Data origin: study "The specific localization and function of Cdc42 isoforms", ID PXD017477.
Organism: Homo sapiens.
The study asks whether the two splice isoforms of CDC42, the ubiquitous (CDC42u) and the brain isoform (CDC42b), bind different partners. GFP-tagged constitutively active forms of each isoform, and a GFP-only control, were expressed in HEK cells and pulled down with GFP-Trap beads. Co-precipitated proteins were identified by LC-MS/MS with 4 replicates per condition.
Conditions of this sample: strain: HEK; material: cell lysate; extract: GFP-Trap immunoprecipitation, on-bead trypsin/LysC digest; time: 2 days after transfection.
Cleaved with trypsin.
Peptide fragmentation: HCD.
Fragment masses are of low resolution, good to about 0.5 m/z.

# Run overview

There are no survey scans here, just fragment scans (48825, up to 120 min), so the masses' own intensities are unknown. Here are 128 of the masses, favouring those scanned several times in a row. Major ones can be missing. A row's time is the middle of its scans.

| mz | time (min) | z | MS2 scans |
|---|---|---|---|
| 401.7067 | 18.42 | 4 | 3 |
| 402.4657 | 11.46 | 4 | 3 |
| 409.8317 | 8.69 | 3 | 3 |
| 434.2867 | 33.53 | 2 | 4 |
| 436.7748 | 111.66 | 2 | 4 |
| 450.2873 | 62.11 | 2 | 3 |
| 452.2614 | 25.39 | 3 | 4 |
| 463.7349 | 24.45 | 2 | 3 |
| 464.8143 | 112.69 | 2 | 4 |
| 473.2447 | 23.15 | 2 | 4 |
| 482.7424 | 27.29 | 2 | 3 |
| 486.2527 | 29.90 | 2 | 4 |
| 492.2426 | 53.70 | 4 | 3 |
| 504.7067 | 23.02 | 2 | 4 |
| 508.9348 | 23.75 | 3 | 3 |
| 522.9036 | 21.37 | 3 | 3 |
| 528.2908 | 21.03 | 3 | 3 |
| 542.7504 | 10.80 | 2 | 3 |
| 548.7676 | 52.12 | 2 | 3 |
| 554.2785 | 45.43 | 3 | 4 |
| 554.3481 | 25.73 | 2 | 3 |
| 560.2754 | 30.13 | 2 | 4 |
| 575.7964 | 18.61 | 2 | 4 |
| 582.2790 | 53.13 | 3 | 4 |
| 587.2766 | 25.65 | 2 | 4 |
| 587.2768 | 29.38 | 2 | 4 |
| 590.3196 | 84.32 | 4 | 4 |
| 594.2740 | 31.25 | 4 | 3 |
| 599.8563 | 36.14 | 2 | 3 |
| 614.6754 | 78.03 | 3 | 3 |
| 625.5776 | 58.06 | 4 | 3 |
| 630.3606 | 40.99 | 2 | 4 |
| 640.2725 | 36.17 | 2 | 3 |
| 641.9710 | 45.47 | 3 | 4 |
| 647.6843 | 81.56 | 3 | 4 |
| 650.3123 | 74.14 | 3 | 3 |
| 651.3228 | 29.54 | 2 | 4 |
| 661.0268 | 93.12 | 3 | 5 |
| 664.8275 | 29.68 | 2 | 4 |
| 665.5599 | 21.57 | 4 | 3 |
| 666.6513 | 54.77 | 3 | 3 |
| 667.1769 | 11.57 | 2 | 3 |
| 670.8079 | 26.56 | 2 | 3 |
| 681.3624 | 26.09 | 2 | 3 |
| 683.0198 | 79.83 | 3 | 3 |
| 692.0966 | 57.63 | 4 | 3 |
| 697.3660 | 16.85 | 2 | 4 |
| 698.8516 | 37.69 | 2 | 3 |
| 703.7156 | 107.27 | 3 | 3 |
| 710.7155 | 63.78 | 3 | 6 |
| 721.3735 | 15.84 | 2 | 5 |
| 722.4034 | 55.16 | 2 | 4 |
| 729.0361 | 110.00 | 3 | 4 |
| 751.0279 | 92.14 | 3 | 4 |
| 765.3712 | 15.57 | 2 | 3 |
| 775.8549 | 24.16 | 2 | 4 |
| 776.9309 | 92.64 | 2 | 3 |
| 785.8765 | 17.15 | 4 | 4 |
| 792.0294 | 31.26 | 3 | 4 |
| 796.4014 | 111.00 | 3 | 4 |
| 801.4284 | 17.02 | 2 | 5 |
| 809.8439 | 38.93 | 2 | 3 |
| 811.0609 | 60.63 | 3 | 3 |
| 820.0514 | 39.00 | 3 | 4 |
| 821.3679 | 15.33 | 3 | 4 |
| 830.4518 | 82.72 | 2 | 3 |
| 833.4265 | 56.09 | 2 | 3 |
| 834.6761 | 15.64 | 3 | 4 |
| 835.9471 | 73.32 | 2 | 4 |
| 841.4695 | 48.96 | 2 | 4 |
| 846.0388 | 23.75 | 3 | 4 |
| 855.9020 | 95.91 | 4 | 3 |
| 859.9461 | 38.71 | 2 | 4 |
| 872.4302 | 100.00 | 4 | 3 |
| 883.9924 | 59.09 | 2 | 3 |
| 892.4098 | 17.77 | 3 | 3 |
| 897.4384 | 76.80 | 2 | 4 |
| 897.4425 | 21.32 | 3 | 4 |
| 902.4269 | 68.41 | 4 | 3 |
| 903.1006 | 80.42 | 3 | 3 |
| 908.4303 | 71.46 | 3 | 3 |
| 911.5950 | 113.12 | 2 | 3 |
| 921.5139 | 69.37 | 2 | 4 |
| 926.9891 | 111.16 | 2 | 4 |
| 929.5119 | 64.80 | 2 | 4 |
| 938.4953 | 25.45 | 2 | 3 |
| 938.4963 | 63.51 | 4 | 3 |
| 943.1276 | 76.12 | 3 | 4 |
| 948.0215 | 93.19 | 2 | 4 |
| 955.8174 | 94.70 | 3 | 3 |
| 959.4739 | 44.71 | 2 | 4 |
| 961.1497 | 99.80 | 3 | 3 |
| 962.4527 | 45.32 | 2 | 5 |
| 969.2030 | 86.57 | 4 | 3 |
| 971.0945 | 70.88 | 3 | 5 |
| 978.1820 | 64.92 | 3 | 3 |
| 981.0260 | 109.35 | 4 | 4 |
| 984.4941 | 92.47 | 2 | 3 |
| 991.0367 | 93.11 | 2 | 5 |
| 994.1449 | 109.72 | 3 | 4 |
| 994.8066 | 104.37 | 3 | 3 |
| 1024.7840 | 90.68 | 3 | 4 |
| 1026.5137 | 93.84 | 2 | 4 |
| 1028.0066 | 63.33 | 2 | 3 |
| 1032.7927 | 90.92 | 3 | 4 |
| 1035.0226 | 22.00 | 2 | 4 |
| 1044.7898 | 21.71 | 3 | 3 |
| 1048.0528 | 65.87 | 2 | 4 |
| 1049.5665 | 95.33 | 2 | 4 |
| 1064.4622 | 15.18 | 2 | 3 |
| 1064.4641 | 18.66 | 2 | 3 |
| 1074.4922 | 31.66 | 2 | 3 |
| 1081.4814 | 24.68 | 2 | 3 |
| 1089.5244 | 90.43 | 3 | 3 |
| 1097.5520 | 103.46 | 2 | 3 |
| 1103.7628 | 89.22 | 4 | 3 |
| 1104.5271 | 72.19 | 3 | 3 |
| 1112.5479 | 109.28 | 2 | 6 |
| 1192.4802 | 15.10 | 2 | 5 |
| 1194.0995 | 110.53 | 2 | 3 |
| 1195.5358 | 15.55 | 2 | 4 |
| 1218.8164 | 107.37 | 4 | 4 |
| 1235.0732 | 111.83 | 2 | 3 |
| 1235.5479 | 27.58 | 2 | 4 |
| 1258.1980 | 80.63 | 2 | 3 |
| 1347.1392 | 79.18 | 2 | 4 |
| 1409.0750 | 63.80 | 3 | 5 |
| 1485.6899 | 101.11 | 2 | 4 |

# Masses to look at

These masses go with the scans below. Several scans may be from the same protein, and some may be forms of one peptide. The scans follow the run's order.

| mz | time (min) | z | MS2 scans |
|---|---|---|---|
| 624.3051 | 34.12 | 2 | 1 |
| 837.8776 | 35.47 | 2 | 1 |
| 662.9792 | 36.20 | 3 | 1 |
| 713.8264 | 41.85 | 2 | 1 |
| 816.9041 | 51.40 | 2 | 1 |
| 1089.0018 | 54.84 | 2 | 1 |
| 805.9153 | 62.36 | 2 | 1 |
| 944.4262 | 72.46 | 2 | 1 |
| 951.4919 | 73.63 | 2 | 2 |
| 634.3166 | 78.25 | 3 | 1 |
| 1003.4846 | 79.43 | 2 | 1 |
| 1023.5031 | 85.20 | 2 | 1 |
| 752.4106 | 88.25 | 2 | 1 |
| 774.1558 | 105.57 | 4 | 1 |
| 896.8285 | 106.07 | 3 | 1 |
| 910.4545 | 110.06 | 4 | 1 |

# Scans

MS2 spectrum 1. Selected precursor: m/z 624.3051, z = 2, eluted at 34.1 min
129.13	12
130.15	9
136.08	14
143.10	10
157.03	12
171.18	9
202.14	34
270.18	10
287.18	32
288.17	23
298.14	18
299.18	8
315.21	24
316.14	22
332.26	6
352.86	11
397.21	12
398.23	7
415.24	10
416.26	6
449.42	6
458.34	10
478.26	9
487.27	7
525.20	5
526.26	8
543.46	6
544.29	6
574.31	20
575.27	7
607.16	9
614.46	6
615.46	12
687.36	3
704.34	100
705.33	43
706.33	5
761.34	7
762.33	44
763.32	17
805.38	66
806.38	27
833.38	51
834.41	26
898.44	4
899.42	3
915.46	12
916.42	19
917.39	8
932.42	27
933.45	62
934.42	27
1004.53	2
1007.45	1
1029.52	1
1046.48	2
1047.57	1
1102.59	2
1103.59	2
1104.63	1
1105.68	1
Peak assignments: {"478.26": "y4", "607.16": "y5 +E", "704.34": "y6 +P", "352.86": "y6^2", "805.38": "y7 +T", "933.45": "y8 +Q", "202.14": "b3 +SGG", "315.21": "b4 +L", "544.29": "b6 +QT", "157.03": "y1-H2O", "687.36": "y6-NH3", "915.46": "y8-H2O", "916.42": "y8-NH3", "458.34": "y8-H2O^2", "1029.52": "y9-NH3", "543.46": "y10-H2O^2", "298.14": "b4-NH3", "526.26": "b6-H2O", "287.18": "a4", "415.24": "a5", "615.46": "p-H2O^2", "705.33": "y6 isotope", "806.38": "y7 isotope", "917.39": "y8-NH3 isotope", "934.42": "y8 isotope"}
Call: SGGLQTPECLSR, 0.90
From: Forkhead box protein K1 (FOXK1, P85037)

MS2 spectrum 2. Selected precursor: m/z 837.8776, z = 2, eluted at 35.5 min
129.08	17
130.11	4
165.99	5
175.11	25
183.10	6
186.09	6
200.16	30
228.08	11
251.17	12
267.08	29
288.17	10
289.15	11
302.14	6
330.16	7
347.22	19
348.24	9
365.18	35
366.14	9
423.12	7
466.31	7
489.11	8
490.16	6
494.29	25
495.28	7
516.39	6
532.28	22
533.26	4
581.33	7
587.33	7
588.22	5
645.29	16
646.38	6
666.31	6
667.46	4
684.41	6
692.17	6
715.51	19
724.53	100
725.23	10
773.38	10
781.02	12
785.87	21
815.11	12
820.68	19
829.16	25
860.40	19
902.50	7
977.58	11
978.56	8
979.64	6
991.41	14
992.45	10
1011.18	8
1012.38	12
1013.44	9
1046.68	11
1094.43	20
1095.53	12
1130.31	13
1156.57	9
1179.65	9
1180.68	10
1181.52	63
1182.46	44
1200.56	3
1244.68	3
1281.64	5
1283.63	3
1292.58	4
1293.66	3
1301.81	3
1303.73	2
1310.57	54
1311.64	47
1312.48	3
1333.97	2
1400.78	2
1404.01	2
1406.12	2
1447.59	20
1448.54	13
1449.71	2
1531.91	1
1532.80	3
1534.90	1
Peak assignments: {"175.11": "y1 +R", "289.15": "y2 +N", "532.28": "y4 +GW", "645.29": "y5 +I", "773.38": "y6 +Q", "860.40": "y7 +S", "991.41": "y8 +M", "1094.43": "y9 +C", "1181.52": "y10 +S", "1310.57": "y11 +E", "1447.59": "y12 +H", "724.53": "y12^2", "781.02": "y13^2 +I", "228.08": "b2 +NI", "365.18": "b3 +H", "494.29": "b4 +E", "581.33": "b5 +S", "684.41": "b6 +C", "902.50": "b8 +MS", "1200.56": "b11 +QIG", "1292.58": "y11-H2O", "715.51": "y12-H2O^2", "347.22": "b3-H2O", "666.31": "b6-H2O", "1012.38": "b9-H2O", "200.16": "a2", "466.31": "a4", "829.16": "p-H2O^2", "366.14": "b3 isotope", "495.28": "b4 isotope", "533.26": "y4 isotope", "646.38": "y5 isotope", "992.45": "y8 isotope", "1013.44": "b9-H2O isotope", "1095.53": "y9 isotope", "1182.46": "y10 isotope", "1293.66": "y11-H2O isotope", "1311.64": "y11 isotope", "1448.54": "y12 isotope"}
Call: NIHESCMSQIGWNR, 0.90
From: Glucose-6-phosphate 1-dehydrogenase (G6PD, P11413)

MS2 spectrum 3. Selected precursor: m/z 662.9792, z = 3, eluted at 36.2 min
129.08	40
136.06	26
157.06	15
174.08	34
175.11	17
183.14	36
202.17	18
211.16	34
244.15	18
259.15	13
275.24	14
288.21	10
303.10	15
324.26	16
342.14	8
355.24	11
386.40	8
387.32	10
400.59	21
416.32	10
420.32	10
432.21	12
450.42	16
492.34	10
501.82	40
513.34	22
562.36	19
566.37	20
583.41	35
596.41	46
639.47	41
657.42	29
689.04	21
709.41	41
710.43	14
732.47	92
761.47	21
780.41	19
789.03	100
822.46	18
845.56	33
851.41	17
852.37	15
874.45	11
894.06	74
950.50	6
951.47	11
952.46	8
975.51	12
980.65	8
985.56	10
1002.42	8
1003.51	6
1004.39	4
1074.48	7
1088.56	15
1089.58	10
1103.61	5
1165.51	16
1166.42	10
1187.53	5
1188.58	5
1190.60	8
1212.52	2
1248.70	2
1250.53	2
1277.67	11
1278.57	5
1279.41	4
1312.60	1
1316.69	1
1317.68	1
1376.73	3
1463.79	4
Peak assignments: {"275.24": "y2 +KK", "562.36": "y5 +ASE", "709.41": "y6 +F", "355.24": "y6^2", "822.46": "y7 +I", "985.56": "y8 +Y", "1088.56": "y9 +C", "1187.53": "y10 +V", "1316.69": "y11 +E", "202.17": "b3^2 +MDR", "400.59": "b6^2 +HME", "450.42": "b7^2 +V", "1002.42": "b8 +C", "501.82": "b8^2", "1165.51": "b9 +Y", "583.41": "b9^2", "639.47": "b10^2 +I", "129.08": "y1-H2O", "387.32": "y3-NH3", "657.42": "p-H2O^3", "136.06": "immonium Y", "710.43": "y6 isotope", "1003.51": "b8 isotope", "1089.58": "y9 isotope", "1166.42": "b9 isotope"}
Call: MDRHMEVCYIFASEKK, 0.90
From: Gem-associated protein 4 (GEMIN4, P57678)

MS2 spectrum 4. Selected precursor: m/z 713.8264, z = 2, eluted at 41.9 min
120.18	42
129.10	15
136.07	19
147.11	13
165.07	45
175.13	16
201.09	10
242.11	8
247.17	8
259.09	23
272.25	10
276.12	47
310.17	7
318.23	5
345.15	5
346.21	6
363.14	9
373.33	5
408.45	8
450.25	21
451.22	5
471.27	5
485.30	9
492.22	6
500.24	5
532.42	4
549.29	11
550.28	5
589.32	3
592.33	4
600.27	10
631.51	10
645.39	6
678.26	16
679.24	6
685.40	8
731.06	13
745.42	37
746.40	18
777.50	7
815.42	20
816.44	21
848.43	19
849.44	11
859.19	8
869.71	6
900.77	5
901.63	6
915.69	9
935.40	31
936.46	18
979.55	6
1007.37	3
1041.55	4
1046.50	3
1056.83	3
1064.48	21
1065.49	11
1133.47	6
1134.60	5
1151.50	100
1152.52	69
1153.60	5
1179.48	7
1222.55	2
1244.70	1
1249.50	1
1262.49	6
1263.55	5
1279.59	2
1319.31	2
Peak assignments: {"175.13": "y1 +R", "450.25": "y4 +GMS", "549.29": "y5 +V", "745.42": "y7 +PV", "373.33": "y7^2", "848.43": "y8 +C", "935.40": "y9 +S", "1064.48": "y10 +E", "1151.50": "y11 +S", "1279.59": "y12 +Q", "276.12": "b2 +FQ", "363.14": "b3 +S", "492.22": "b4 +E", "1046.50": "y10-H2O", "1133.47": "y11-H2O", "1262.49": "y12-NH3", "259.09": "b2-NH3", "345.15": "b3-H2O", "346.21": "b3-NH3", "451.22": "y4 isotope", "550.28": "y5 isotope", "746.40": "y7 isotope", "849.44": "y8 isotope", "936.46": "y9 isotope", "1065.49": "y10 isotope", "1152.52": "y11 isotope", "1263.55": "y12-NH3 isotope"}
Call: FQSESCPVVGMSR, 0.90
From: Kinesin-like protein KIF1A (KIF1A, Q12756)

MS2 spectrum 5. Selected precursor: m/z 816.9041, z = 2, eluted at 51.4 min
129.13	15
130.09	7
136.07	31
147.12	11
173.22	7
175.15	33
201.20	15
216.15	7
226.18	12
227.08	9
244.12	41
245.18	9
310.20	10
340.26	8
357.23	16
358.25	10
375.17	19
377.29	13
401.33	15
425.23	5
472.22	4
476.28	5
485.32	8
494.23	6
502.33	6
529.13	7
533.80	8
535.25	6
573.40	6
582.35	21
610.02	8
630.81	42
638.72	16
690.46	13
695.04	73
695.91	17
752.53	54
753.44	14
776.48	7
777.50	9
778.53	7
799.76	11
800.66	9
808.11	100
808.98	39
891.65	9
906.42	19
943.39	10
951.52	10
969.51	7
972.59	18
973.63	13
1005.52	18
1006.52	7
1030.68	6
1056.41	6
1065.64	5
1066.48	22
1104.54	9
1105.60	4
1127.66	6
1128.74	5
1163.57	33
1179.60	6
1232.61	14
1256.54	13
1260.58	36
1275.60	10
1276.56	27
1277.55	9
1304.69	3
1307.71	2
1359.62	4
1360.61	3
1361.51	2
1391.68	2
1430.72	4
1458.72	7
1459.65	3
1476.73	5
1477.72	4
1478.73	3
Peak assignments: {"175.15": "y1 +R", "377.29": "y3 +CV", "690.46": "y6 +LAE", "906.42": "y8 +SE", "1005.52": "y9 +V", "1104.54": "y10 +V", "1232.61": "y11 +Q", "695.04": "y12^2 +R", "752.53": "y13^2 +D", "529.13": "b4", "943.39": "b8", "472.22": "b8^2", "1056.41": "b9 +L", "1127.66": "b10 +A", "1256.54": "b11 +E", "1359.62": "b12 +C", "1458.72": "b13 +V", "494.23": "y9-H2O^2", "1430.72": "a13", "401.33": "b3 or y7-H2O^2", "808.11": "p-H2O^2", "1006.52": "y9 isotope", "1105.60": "y10 isotope", "1128.74": "b10 isotope", "1360.61": "b12 isotope", "1459.65": "b13 isotope"}
Call: EDRQVVSELAECVR, 0.90
From: Gem-associated protein 4 (GEMIN4, P57678)

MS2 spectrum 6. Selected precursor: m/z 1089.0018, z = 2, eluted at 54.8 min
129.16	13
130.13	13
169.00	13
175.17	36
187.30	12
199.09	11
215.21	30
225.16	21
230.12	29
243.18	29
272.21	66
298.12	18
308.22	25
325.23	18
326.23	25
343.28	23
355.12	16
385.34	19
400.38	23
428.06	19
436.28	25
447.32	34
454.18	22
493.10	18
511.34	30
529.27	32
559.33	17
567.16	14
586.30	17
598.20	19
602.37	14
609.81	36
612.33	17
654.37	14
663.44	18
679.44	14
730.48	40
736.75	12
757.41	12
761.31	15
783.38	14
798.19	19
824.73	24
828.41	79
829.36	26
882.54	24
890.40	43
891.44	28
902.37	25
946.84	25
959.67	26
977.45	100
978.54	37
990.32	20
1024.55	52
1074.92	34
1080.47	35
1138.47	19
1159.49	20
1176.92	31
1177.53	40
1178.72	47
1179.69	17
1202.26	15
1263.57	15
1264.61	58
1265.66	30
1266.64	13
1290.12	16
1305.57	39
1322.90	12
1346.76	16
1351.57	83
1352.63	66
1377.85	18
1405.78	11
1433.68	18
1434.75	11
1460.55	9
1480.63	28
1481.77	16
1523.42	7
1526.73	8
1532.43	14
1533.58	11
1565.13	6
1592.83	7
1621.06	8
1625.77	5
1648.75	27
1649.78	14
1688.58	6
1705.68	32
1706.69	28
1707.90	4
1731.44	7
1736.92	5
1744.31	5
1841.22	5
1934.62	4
Peak assignments: {"175.17": "y1 +R", "272.21": "y2 +P", "400.38": "y3 +Q", "586.30": "y4 +W", "730.48": "y6 +GS", "890.40": "y8 +GC", "977.45": "y9 +S", "1177.53": "y11 +SL", "1264.61": "y12 +S", "1351.57": "y13 +S", "1480.63": "y14 +E", "1648.75": "y16 +PA", "1705.68": "y17 +G", "1024.55": "y20^2 +LTQ", "243.18": "b2 +EL", "529.27": "b5 +TQG", "225.16": "b2-H2O", "326.23": "b3-H2O", "454.18": "b4-H2O", "511.34": "b5-H2O", "679.44": "b7-H2O", "215.21": "a2", "1080.47": "p-H2O^2", "891.44": "y8 isotope", "978.54": "y9 isotope", "1265.66": "y12 isotope", "1352.63": "y13 isotope", "1481.77": "y14 isotope", "1649.78": "y16 isotope", "1706.69": "y17 isotope"}
Call: ELTQGPAESSSLSGCGSWQPR, 0.90
From: Folliculin (FLCN, Q8NFG4)

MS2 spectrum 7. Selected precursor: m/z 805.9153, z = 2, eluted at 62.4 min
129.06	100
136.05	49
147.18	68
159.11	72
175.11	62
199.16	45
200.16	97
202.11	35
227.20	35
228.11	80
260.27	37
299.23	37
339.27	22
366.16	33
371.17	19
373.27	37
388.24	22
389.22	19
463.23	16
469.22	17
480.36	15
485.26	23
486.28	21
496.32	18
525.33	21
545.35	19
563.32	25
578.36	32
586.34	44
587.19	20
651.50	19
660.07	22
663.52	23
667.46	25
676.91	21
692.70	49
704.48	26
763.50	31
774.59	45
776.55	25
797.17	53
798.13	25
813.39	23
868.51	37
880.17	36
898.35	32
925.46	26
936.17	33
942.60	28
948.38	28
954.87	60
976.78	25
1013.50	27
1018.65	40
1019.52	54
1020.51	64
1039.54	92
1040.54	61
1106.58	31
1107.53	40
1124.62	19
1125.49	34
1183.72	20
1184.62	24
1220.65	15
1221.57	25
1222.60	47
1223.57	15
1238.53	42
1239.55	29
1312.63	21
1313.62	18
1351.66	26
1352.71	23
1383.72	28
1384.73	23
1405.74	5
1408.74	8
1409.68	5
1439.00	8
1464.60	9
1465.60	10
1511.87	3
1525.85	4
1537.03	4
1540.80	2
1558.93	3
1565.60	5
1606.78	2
Peak assignments: {"147.18": "y1 +K", "260.27": "y2 +I", "373.27": "y3 +L", "366.16": "y7^2", "868.51": "y8 +H", "1183.72": "y11 +DEA", "1312.63": "y12 +E", "1383.72": "y13 +A", "692.70": "y13^2", "228.11": "b2 +NL", "299.23": "b3 +A", "1125.49": "b11", "563.32": "b11^2", "1238.53": "b12 +I", "1351.66": "b13 +L", "1464.60": "b14 +I", "129.06": "y1-H2O", "525.33": "b5-H2O", "1221.57": "b12-NH3", "200.16": "a2", "797.17": "p-H2O^2", "1239.55": "b12 isotope", "1313.62": "y12 isotope", "1352.71": "b13 isotope", "1384.73": "y13 isotope", "1465.60": "b14 isotope"}
Call: NLAEDEAHACAILIK, 0.90
From: Lethal(2) giant larvae protein homolog 1 (LLGL1, Q15334)

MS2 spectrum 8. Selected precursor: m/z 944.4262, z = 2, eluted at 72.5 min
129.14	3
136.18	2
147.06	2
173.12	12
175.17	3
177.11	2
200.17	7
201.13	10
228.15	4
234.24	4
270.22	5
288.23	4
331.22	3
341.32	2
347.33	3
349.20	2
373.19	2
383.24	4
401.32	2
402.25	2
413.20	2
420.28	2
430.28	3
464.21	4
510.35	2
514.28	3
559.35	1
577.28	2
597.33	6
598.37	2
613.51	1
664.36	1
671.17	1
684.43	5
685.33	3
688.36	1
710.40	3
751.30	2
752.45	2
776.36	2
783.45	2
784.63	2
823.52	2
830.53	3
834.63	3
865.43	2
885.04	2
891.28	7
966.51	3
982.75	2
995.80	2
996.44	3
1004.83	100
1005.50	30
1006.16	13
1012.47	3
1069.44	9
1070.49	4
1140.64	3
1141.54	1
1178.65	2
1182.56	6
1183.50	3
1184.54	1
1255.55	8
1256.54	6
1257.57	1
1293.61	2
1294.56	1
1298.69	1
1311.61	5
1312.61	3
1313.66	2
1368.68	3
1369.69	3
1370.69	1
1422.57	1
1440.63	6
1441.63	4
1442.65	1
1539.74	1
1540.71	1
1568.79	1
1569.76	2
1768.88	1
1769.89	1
Peak assignments: {"147.06": "y1 +K", "464.21": "y4 +GME", "664.36": "y6 +SL", "751.30": "y7 +S", "865.43": "y8 +N", "966.51": "y9 +T", "1069.44": "y10 +C", "1182.56": "y11 +L", "1440.63": "y13 +EE", "349.20": "b4", "129.14": "y1-H2O", "331.22": "b4-H2O", "430.28": "b5-H2O", "1005.50": "b10-H2O", "177.11": "a2", "234.24": "a3", "1070.49": "y10 isotope", "1183.50": "y11 isotope", "1441.63": "y13 isotope"}
Call: GFGSVEELCTNSSLGMEK, 0.90
From: DNA excision repair protein ERCC-6-like (ERCC6L, Q2NKX8)

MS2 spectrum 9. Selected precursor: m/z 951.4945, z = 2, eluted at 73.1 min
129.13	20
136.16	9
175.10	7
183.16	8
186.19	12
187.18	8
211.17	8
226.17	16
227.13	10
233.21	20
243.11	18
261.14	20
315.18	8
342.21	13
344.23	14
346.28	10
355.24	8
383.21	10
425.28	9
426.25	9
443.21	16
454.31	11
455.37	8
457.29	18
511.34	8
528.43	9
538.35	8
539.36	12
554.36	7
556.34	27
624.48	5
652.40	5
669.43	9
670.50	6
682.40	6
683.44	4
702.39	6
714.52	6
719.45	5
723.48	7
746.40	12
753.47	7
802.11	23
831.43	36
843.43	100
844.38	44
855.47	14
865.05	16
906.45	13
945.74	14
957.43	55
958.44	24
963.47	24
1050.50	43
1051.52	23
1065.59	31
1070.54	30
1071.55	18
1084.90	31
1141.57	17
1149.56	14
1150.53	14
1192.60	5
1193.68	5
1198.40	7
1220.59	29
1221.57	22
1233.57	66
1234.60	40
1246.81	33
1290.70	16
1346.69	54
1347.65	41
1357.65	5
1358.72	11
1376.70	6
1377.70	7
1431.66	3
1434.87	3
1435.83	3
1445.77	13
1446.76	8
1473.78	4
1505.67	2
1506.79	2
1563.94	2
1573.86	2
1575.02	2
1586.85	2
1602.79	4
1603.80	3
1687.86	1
Peak assignments: {"175.10": "y1 +R", "746.40": "y6", "843.43": "y7 +P", "957.43": "y8 +N", "1070.54": "y9 +L", "1233.57": "y10 +Y", "1346.69": "y11 +I", "1445.77": "y12 +V", "723.48": "y12^2", "1573.86": "y13 +Q", "1687.86": "y14 +N", "457.29": "b4", "556.34": "b5 +V", "669.43": "b6 +I", "261.14": "y2-NH3", "714.52": "y12-H2O^2", "538.35": "b5-H2O", "539.36": "b5-NH3", "652.40": "b6-NH3", "136.16": "immonium Y", "844.38": "y7 isotope", "958.44": "y8 isotope", "1071.55": "y9 isotope", "1234.60": "y10 isotope", "1347.65": "y11 isotope", "1446.76": "y12 isotope", "1575.02": "y13 isotope"}
Call: ITNQVIYLNPPIEECR, 0.90
From: Cytoplasmic dynein 1 heavy chain 1 (DYNC1H1, Q14204)

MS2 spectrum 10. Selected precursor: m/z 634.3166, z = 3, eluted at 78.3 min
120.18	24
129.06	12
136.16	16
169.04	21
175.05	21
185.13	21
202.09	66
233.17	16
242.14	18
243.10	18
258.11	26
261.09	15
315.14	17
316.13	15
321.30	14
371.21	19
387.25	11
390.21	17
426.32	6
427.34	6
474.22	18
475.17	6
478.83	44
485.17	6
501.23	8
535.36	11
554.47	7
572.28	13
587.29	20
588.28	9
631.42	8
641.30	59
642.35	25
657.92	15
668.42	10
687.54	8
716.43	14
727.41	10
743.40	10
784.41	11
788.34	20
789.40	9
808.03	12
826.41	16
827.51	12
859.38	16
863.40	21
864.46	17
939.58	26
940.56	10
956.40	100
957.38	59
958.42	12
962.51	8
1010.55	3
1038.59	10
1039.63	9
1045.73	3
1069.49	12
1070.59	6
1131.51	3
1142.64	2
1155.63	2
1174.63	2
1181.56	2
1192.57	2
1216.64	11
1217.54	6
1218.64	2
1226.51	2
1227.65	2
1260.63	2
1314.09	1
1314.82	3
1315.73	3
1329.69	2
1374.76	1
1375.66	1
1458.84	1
Peak assignments: {"175.05": "y1 +R", "641.30": "y5", "321.30": "y5^2", "788.34": "y6 +F", "859.38": "y7 +A", "956.40": "y8 +P", "478.83": "y8^2", "1069.49": "y9 +L", "535.36": "y9^2", "1216.64": "y10 +F", "1329.69": "y11 +I", "1458.84": "y12 +E", "202.09": "b2 +SN", "315.14": "b3 +L", "572.28": "b5 +QE", "1260.63": "b11", "185.13": "b2-NH3", "426.32": "b4-NH3", "120.18": "immonium F", "642.35": "y5 isotope", "789.40": "y6 isotope", "957.38": "y8 isotope", "1070.59": "y9 isotope", "1217.54": "y10 isotope"}
Call: SNLQEIFLPAFPCHER, 0.90
From: Palmitoyltransferase ZDHHC4 (ZDHHC4, Q9NPG8)

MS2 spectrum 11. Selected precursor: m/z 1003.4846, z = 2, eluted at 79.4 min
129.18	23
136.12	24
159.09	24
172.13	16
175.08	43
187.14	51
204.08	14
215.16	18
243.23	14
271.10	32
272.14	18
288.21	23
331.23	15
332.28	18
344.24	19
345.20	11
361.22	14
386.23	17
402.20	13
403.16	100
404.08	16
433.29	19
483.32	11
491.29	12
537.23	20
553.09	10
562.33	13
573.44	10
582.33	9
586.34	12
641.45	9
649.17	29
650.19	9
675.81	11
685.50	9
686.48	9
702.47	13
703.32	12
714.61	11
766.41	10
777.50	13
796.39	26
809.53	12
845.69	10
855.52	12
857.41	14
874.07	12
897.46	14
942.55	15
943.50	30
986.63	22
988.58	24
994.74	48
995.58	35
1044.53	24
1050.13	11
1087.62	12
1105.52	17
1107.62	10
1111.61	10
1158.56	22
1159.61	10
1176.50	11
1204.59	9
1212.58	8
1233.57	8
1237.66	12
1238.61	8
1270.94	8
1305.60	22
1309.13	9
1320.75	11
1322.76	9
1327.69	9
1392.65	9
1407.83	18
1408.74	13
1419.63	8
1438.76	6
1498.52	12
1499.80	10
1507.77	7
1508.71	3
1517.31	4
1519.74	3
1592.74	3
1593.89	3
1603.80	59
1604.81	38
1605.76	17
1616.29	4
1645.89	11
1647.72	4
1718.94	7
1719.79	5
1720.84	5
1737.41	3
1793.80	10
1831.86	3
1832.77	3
Peak assignments: {"175.08": "y1 +R", "361.22": "y2 +W", "855.52": "y6", "942.55": "y7 +S", "1105.52": "y8 +Y", "1233.57": "y9 +Q", "1320.75": "y10 +S", "1407.83": "y11 +S", "1603.80": "y13 +PV", "1718.94": "y14 +D", "288.21": "b2 +MR", "403.16": "b3 +D", "686.48": "b6 +PVS", "1498.52": "b13", "1645.89": "b14 +F", "1831.86": "b15 +W", "344.24": "y2-NH3", "491.29": "y3-NH3", "1087.62": "y8-H2O", "271.10": "b2-NH3", "386.23": "b3-NH3", "483.32": "b4-NH3", "582.33": "b5-NH3", "994.74": "p-H2O^2", "136.12": "immonium Y", "159.09": "immonium W", "404.08": "b3 isotope", "1408.74": "y11 isotope", "1604.81": "y13 isotope", "1719.79": "y14 isotope", "1832.77": "b15 isotope"}
Call: MRDPVSSQYSSFLFWR, 0.99
From: Protein AF1q (MLLT11, Q13015)

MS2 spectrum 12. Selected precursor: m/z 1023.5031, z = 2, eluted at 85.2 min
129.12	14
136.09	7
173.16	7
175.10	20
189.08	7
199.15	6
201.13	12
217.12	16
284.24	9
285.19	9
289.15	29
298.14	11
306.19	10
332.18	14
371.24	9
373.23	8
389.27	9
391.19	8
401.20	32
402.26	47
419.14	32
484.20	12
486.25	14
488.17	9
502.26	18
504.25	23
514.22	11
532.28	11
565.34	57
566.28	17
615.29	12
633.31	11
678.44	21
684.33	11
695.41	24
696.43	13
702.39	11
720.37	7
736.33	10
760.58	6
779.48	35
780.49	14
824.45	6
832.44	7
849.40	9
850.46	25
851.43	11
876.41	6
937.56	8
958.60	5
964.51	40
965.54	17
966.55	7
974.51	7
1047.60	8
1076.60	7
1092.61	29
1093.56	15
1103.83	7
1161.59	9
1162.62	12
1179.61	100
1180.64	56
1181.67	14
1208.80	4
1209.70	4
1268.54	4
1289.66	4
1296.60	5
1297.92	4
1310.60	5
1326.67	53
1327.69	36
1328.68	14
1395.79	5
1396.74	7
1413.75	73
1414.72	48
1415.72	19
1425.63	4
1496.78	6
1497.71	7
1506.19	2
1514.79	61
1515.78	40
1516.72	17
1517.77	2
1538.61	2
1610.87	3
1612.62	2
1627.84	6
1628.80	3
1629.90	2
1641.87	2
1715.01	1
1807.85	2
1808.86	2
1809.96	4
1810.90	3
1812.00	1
Peak assignments: {"175.10": "y1 +R", "289.15": "y2 +N", "402.26": "y3 +L", "565.34": "y4 +Y", "678.44": "y5 +L", "779.48": "y6 +T", "850.46": "y7 +A", "964.51": "y8 +N", "1092.61": "y9 +Q", "1179.61": "y10 +S", "1326.67": "y11 +F", "1413.75": "y12 +S", "1514.79": "y13 +T", "1627.84": "y14 +L", "217.12": "b2 +LC", "332.18": "b3 +D", "419.14": "b4 +S", "532.28": "b5 +L", "633.31": "b6 +T", "720.37": "b7 +S", "832.44": "y7-H2O", "1161.59": "y10-H2O", "1162.62": "y10-NH3", "1395.79": "y12-H2O", "1396.74": "y12-NH3", "1496.78": "y13-H2O", "1497.71": "y13-NH3", "1610.87": "y14-NH3", "199.15": "b2-H2O", "401.20": "b4-H2O", "514.22": "b5-H2O", "615.29": "b6-H2O", "702.39": "b7-H2O", "849.40": "b8-H2O", "189.08": "a2", "391.19": "a4", "504.25": "a5", "136.09": "immonium Y", "566.28": "y4 isotope", "780.49": "y6 isotope", "851.43": "y7 isotope", "965.54": "y8 isotope", "1093.56": "y9 isotope", "1180.64": "y10 isotope", "1327.69": "y11 isotope", "1414.72": "y12 isotope", "1515.78": "y13 isotope", "1628.80": "y14 isotope"}
Call: LCDSLTSFSQNATLYLNR, 0.90
From: Gem-associated protein 4 (GEMIN4, P57678)

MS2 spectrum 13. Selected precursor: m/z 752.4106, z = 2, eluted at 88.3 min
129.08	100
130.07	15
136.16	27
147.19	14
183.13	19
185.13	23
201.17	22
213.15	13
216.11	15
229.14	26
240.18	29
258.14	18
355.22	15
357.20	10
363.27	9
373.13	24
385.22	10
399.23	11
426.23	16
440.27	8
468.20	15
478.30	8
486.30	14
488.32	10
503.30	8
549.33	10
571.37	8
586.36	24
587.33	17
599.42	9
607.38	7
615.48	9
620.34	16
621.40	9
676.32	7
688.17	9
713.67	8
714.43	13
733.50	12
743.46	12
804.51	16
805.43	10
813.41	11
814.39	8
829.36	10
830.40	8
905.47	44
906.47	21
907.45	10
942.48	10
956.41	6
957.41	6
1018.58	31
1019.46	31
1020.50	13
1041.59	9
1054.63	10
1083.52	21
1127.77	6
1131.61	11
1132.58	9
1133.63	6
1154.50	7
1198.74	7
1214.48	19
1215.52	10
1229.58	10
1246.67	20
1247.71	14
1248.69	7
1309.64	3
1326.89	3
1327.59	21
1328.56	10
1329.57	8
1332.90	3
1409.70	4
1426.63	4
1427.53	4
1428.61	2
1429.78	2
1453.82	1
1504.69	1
Peak assignments: {"147.19": "y1 +K", "363.27": "y3 +LC", "478.30": "y4 +D", "549.33": "y5 +A", "620.34": "y6 +A", "733.50": "y7 +I", "804.51": "y8 +A", "905.47": "y9 +T", "1018.58": "y10 +L", "1131.61": "y11 +I", "1246.67": "y12 +D", "688.17": "y13^2 +K", "258.14": "b2 +EK", "373.13": "b3 +D", "486.30": "b4 +I", "599.42": "b5 +L", "129.08": "y1-H2O", "240.18": "b2-H2O", "355.22": "b3-H2O", "468.20": "b4-H2O", "571.37": "a5", "805.43": "y8 isotope", "906.47": "y9 isotope", "1132.58": "y11 isotope", "1247.71": "y12 isotope"}
Call: EKDILTAIAADLCK, 0.90
From: Aldehyde dehydrogenase family 3 member A2 (ALDH3A2, P51648)

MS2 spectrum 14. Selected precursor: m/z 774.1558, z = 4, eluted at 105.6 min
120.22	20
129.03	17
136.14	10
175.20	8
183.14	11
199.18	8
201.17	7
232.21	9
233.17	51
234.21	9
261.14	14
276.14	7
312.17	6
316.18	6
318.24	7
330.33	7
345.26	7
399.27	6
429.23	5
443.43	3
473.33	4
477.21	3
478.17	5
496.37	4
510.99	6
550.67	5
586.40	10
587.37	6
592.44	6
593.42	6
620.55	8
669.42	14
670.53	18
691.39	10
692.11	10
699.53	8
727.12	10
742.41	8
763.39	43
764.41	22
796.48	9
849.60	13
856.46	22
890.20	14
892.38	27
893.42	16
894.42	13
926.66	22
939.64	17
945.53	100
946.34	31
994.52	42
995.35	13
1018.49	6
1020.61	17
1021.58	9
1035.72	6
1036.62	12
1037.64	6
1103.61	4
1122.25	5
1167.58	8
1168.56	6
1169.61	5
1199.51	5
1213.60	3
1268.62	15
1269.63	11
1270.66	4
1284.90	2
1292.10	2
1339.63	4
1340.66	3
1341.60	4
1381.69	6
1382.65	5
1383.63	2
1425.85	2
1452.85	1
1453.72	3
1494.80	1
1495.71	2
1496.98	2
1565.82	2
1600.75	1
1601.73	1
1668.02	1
Peak assignments: {"175.20": "y1 +R", "232.21": "y2 +G", "763.39": "y7", "892.38": "y8 +E", "1020.61": "y9 +K", "510.99": "y9^2", "1167.58": "y10 +F", "1268.62": "y11 +T", "1381.69": "y12 +L", "691.39": "y12^2", "1494.80": "y13 +I", "945.53": "y25^3", "994.52": "y26^3 +F", "261.14": "b2 +IF", "318.24": "b3 +G", "1213.60": "b10", "699.53": "b12^2 +IA", "233.17": "a2", "120.22": "immonium F", "764.41": "y7 isotope", "893.42": "y8 isotope", "1021.58": "y9 isotope", "1168.56": "y10 isotope", "1269.63": "y11 isotope", "1382.65": "y12 isotope"}
Call: IFGPIWNRDNIACVILTFKEPFGTEGR, 0.90
From: Glucose-6-phosphate 1-dehydrogenase (G6PD, P11413)

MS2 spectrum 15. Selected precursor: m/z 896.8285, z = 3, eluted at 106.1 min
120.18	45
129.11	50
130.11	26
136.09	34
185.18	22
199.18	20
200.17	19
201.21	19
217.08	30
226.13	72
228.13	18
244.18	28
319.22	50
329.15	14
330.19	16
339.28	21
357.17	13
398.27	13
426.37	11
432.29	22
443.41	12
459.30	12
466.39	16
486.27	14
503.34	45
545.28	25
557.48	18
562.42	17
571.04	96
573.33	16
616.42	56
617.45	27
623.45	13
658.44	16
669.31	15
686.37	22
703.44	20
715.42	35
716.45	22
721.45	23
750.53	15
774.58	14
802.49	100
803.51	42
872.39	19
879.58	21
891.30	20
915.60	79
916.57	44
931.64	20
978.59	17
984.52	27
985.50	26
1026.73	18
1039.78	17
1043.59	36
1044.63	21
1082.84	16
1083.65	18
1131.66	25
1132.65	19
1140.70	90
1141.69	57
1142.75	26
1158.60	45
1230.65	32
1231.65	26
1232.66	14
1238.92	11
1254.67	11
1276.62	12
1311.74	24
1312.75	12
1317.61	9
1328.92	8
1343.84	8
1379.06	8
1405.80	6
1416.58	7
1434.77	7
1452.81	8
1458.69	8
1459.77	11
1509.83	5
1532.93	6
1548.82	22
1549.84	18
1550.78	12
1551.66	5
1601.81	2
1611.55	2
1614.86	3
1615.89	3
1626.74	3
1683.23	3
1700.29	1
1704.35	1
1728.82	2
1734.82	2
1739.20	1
Peak assignments: {"319.22": "y3 +GSR", "432.29": "y4 +L", "503.34": "y5 +A", "616.42": "y6 +I", "715.42": "y7 +V", "802.49": "y8 +S", "915.60": "y9 +L", "1043.59": "y10 +Q", "1140.70": "y11 +P", "571.04": "y11^2", "1254.67": "y12 +N", "1311.74": "y13 +G", "1458.69": "y14 +F", "217.08": "b2 +SE", "330.19": "b3 +L", "459.30": "b4 +E", "573.33": "b5 +N", "686.37": "b6 +I", "984.52": "b9 +KGI", "1131.66": "b10 +F", "1230.65": "b11 +V", "1434.77": "b13 +FG", "1548.82": "b14 +N", "244.18": "y2-H2O", "486.27": "y5-NH3", "669.31": "b6-NH3", "978.59": "b18-H2O^2", "545.28": "a5", "120.18": "immonium F", "617.45": "y6 isotope", "803.51": "y8 isotope", "916.57": "y9 isotope", "1044.63": "y10 isotope", "1132.65": "b10 isotope", "1141.69": "y11 isotope", "1231.65": "b11 isotope", "1312.75": "y13 isotope", "1549.84": "b14 isotope"}
Call: SELENIKGIFVFGNPQLSVIALGSR, 0.99
From: Sphingosine-1-phosphate lyase 1 (SGPL1, O95470)

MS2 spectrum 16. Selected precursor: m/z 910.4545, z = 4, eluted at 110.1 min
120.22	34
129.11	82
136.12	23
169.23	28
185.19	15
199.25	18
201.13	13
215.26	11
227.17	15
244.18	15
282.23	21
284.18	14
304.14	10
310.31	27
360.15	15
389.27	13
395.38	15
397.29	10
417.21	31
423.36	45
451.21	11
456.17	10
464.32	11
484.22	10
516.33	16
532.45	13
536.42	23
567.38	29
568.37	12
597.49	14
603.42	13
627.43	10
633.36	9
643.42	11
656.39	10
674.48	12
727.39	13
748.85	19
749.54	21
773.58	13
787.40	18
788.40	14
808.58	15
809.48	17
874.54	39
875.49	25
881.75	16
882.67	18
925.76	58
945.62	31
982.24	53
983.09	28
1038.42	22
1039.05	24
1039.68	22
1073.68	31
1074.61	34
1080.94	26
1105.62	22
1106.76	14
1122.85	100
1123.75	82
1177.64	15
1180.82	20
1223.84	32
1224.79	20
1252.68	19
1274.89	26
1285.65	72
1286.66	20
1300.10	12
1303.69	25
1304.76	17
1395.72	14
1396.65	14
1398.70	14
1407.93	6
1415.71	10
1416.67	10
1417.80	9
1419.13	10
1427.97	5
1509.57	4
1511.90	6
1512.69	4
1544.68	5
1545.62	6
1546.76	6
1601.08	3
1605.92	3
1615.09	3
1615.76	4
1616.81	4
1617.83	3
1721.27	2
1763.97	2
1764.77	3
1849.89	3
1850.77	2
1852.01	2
Peak assignments: {"389.27": "y7^2", "1105.62": "y10 +CKP", "1252.68": "y11 +F", "1415.71": "y12 +Y", "1544.68": "y13 +E", "1615.76": "y14 +A", "808.58": "y14^2", "1849.89": "y16 +SF", "925.76": "y16^2", "982.24": "y17^2 +L", "1122.85": "y20^2 +PAL", "748.85": "y20^3", "1223.84": "y22^2 +SD", "674.48": "b6", "945.62": "b9 +ISA", "597.49": "b11^2 +FT", "1395.72": "b13 +SD", "129.11": "y1-H2O", "1398.70": "y12-NH3", "201.13": "b2-H2O", "656.39": "b6-H2O", "787.40": "b7 or y21^3", "874.54": "y8 or b8", "120.22": "immonium F", "136.12": "immonium Y", "1106.76": "y10 isotope", "1396.65": "b13 isotope", "1416.67": "y12 isotope", "1616.81": "y14 isotope", "1850.77": "y16 isotope"}
Call: AFKPETISAFTSDPALLSFAEYFCKPTVNMGQK, 0.90
From: Anaphase-promoting complex subunit 1 (ANAPC1, Q9H1A4)

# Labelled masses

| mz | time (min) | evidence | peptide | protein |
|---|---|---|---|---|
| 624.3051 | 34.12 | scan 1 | SGGLQTPECLSR | FOXK1 |
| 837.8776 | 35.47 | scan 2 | NIHESCMSQIGWNR | G6PD |
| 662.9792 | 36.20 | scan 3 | MDRHMEVCYIFASEKK | GEMIN4 |
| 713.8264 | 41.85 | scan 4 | FQSESCPVVGMSR | KIF1A |
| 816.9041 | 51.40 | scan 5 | EDRQVVSELAECVR | GEMIN4 |
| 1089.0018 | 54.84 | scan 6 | ELTQGPAESSSLSGCGSWQPR | FLCN |
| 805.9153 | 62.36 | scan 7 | NLAEDEAHACAILIK | LLGL1 |
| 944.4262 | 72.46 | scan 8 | GFGSVEELCTNSSLGMEK | ERCC6L |
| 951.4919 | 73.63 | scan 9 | ITNQVIYLNPPIEECR | DYNC1H1 |
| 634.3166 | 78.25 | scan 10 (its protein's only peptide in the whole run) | SNLQEIFLPAFPCHER | ZDHHC4 (rests on one peptide) |
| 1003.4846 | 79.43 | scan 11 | MRDPVSSQYSSFLFWR | MLLT11 |
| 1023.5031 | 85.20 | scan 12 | LCDSLTSFSQNATLYLNR | GEMIN4 |
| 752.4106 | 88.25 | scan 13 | EKDILTAIAADLCK | ALDH3A2 |
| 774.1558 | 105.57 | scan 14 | IFGPIWNRDNIACVILTFKEPFGTEGR | G6PD |
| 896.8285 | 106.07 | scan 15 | SELENIKGIFVFGNPQLSVIALGSR | SGPL1 |
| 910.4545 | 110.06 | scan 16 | AFKPETISAFTSDPALLSFAEYFCKPTVNMGQK | ANAPC1 |

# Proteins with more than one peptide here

- Scans 2 and 14: 2 peptides of Glucose-6-phosphate 1-dehydrogenase (G6PD, P11413). These scans cover residues 153-166 and 220-246 of its 515 residues.
- Scans 3, 5 and 12: 3 peptides of Gem-associated protein 4 (GEMIN4, P57678). These scans cover residues 348-365, 371-384 and 415-430 of its 1058 residues.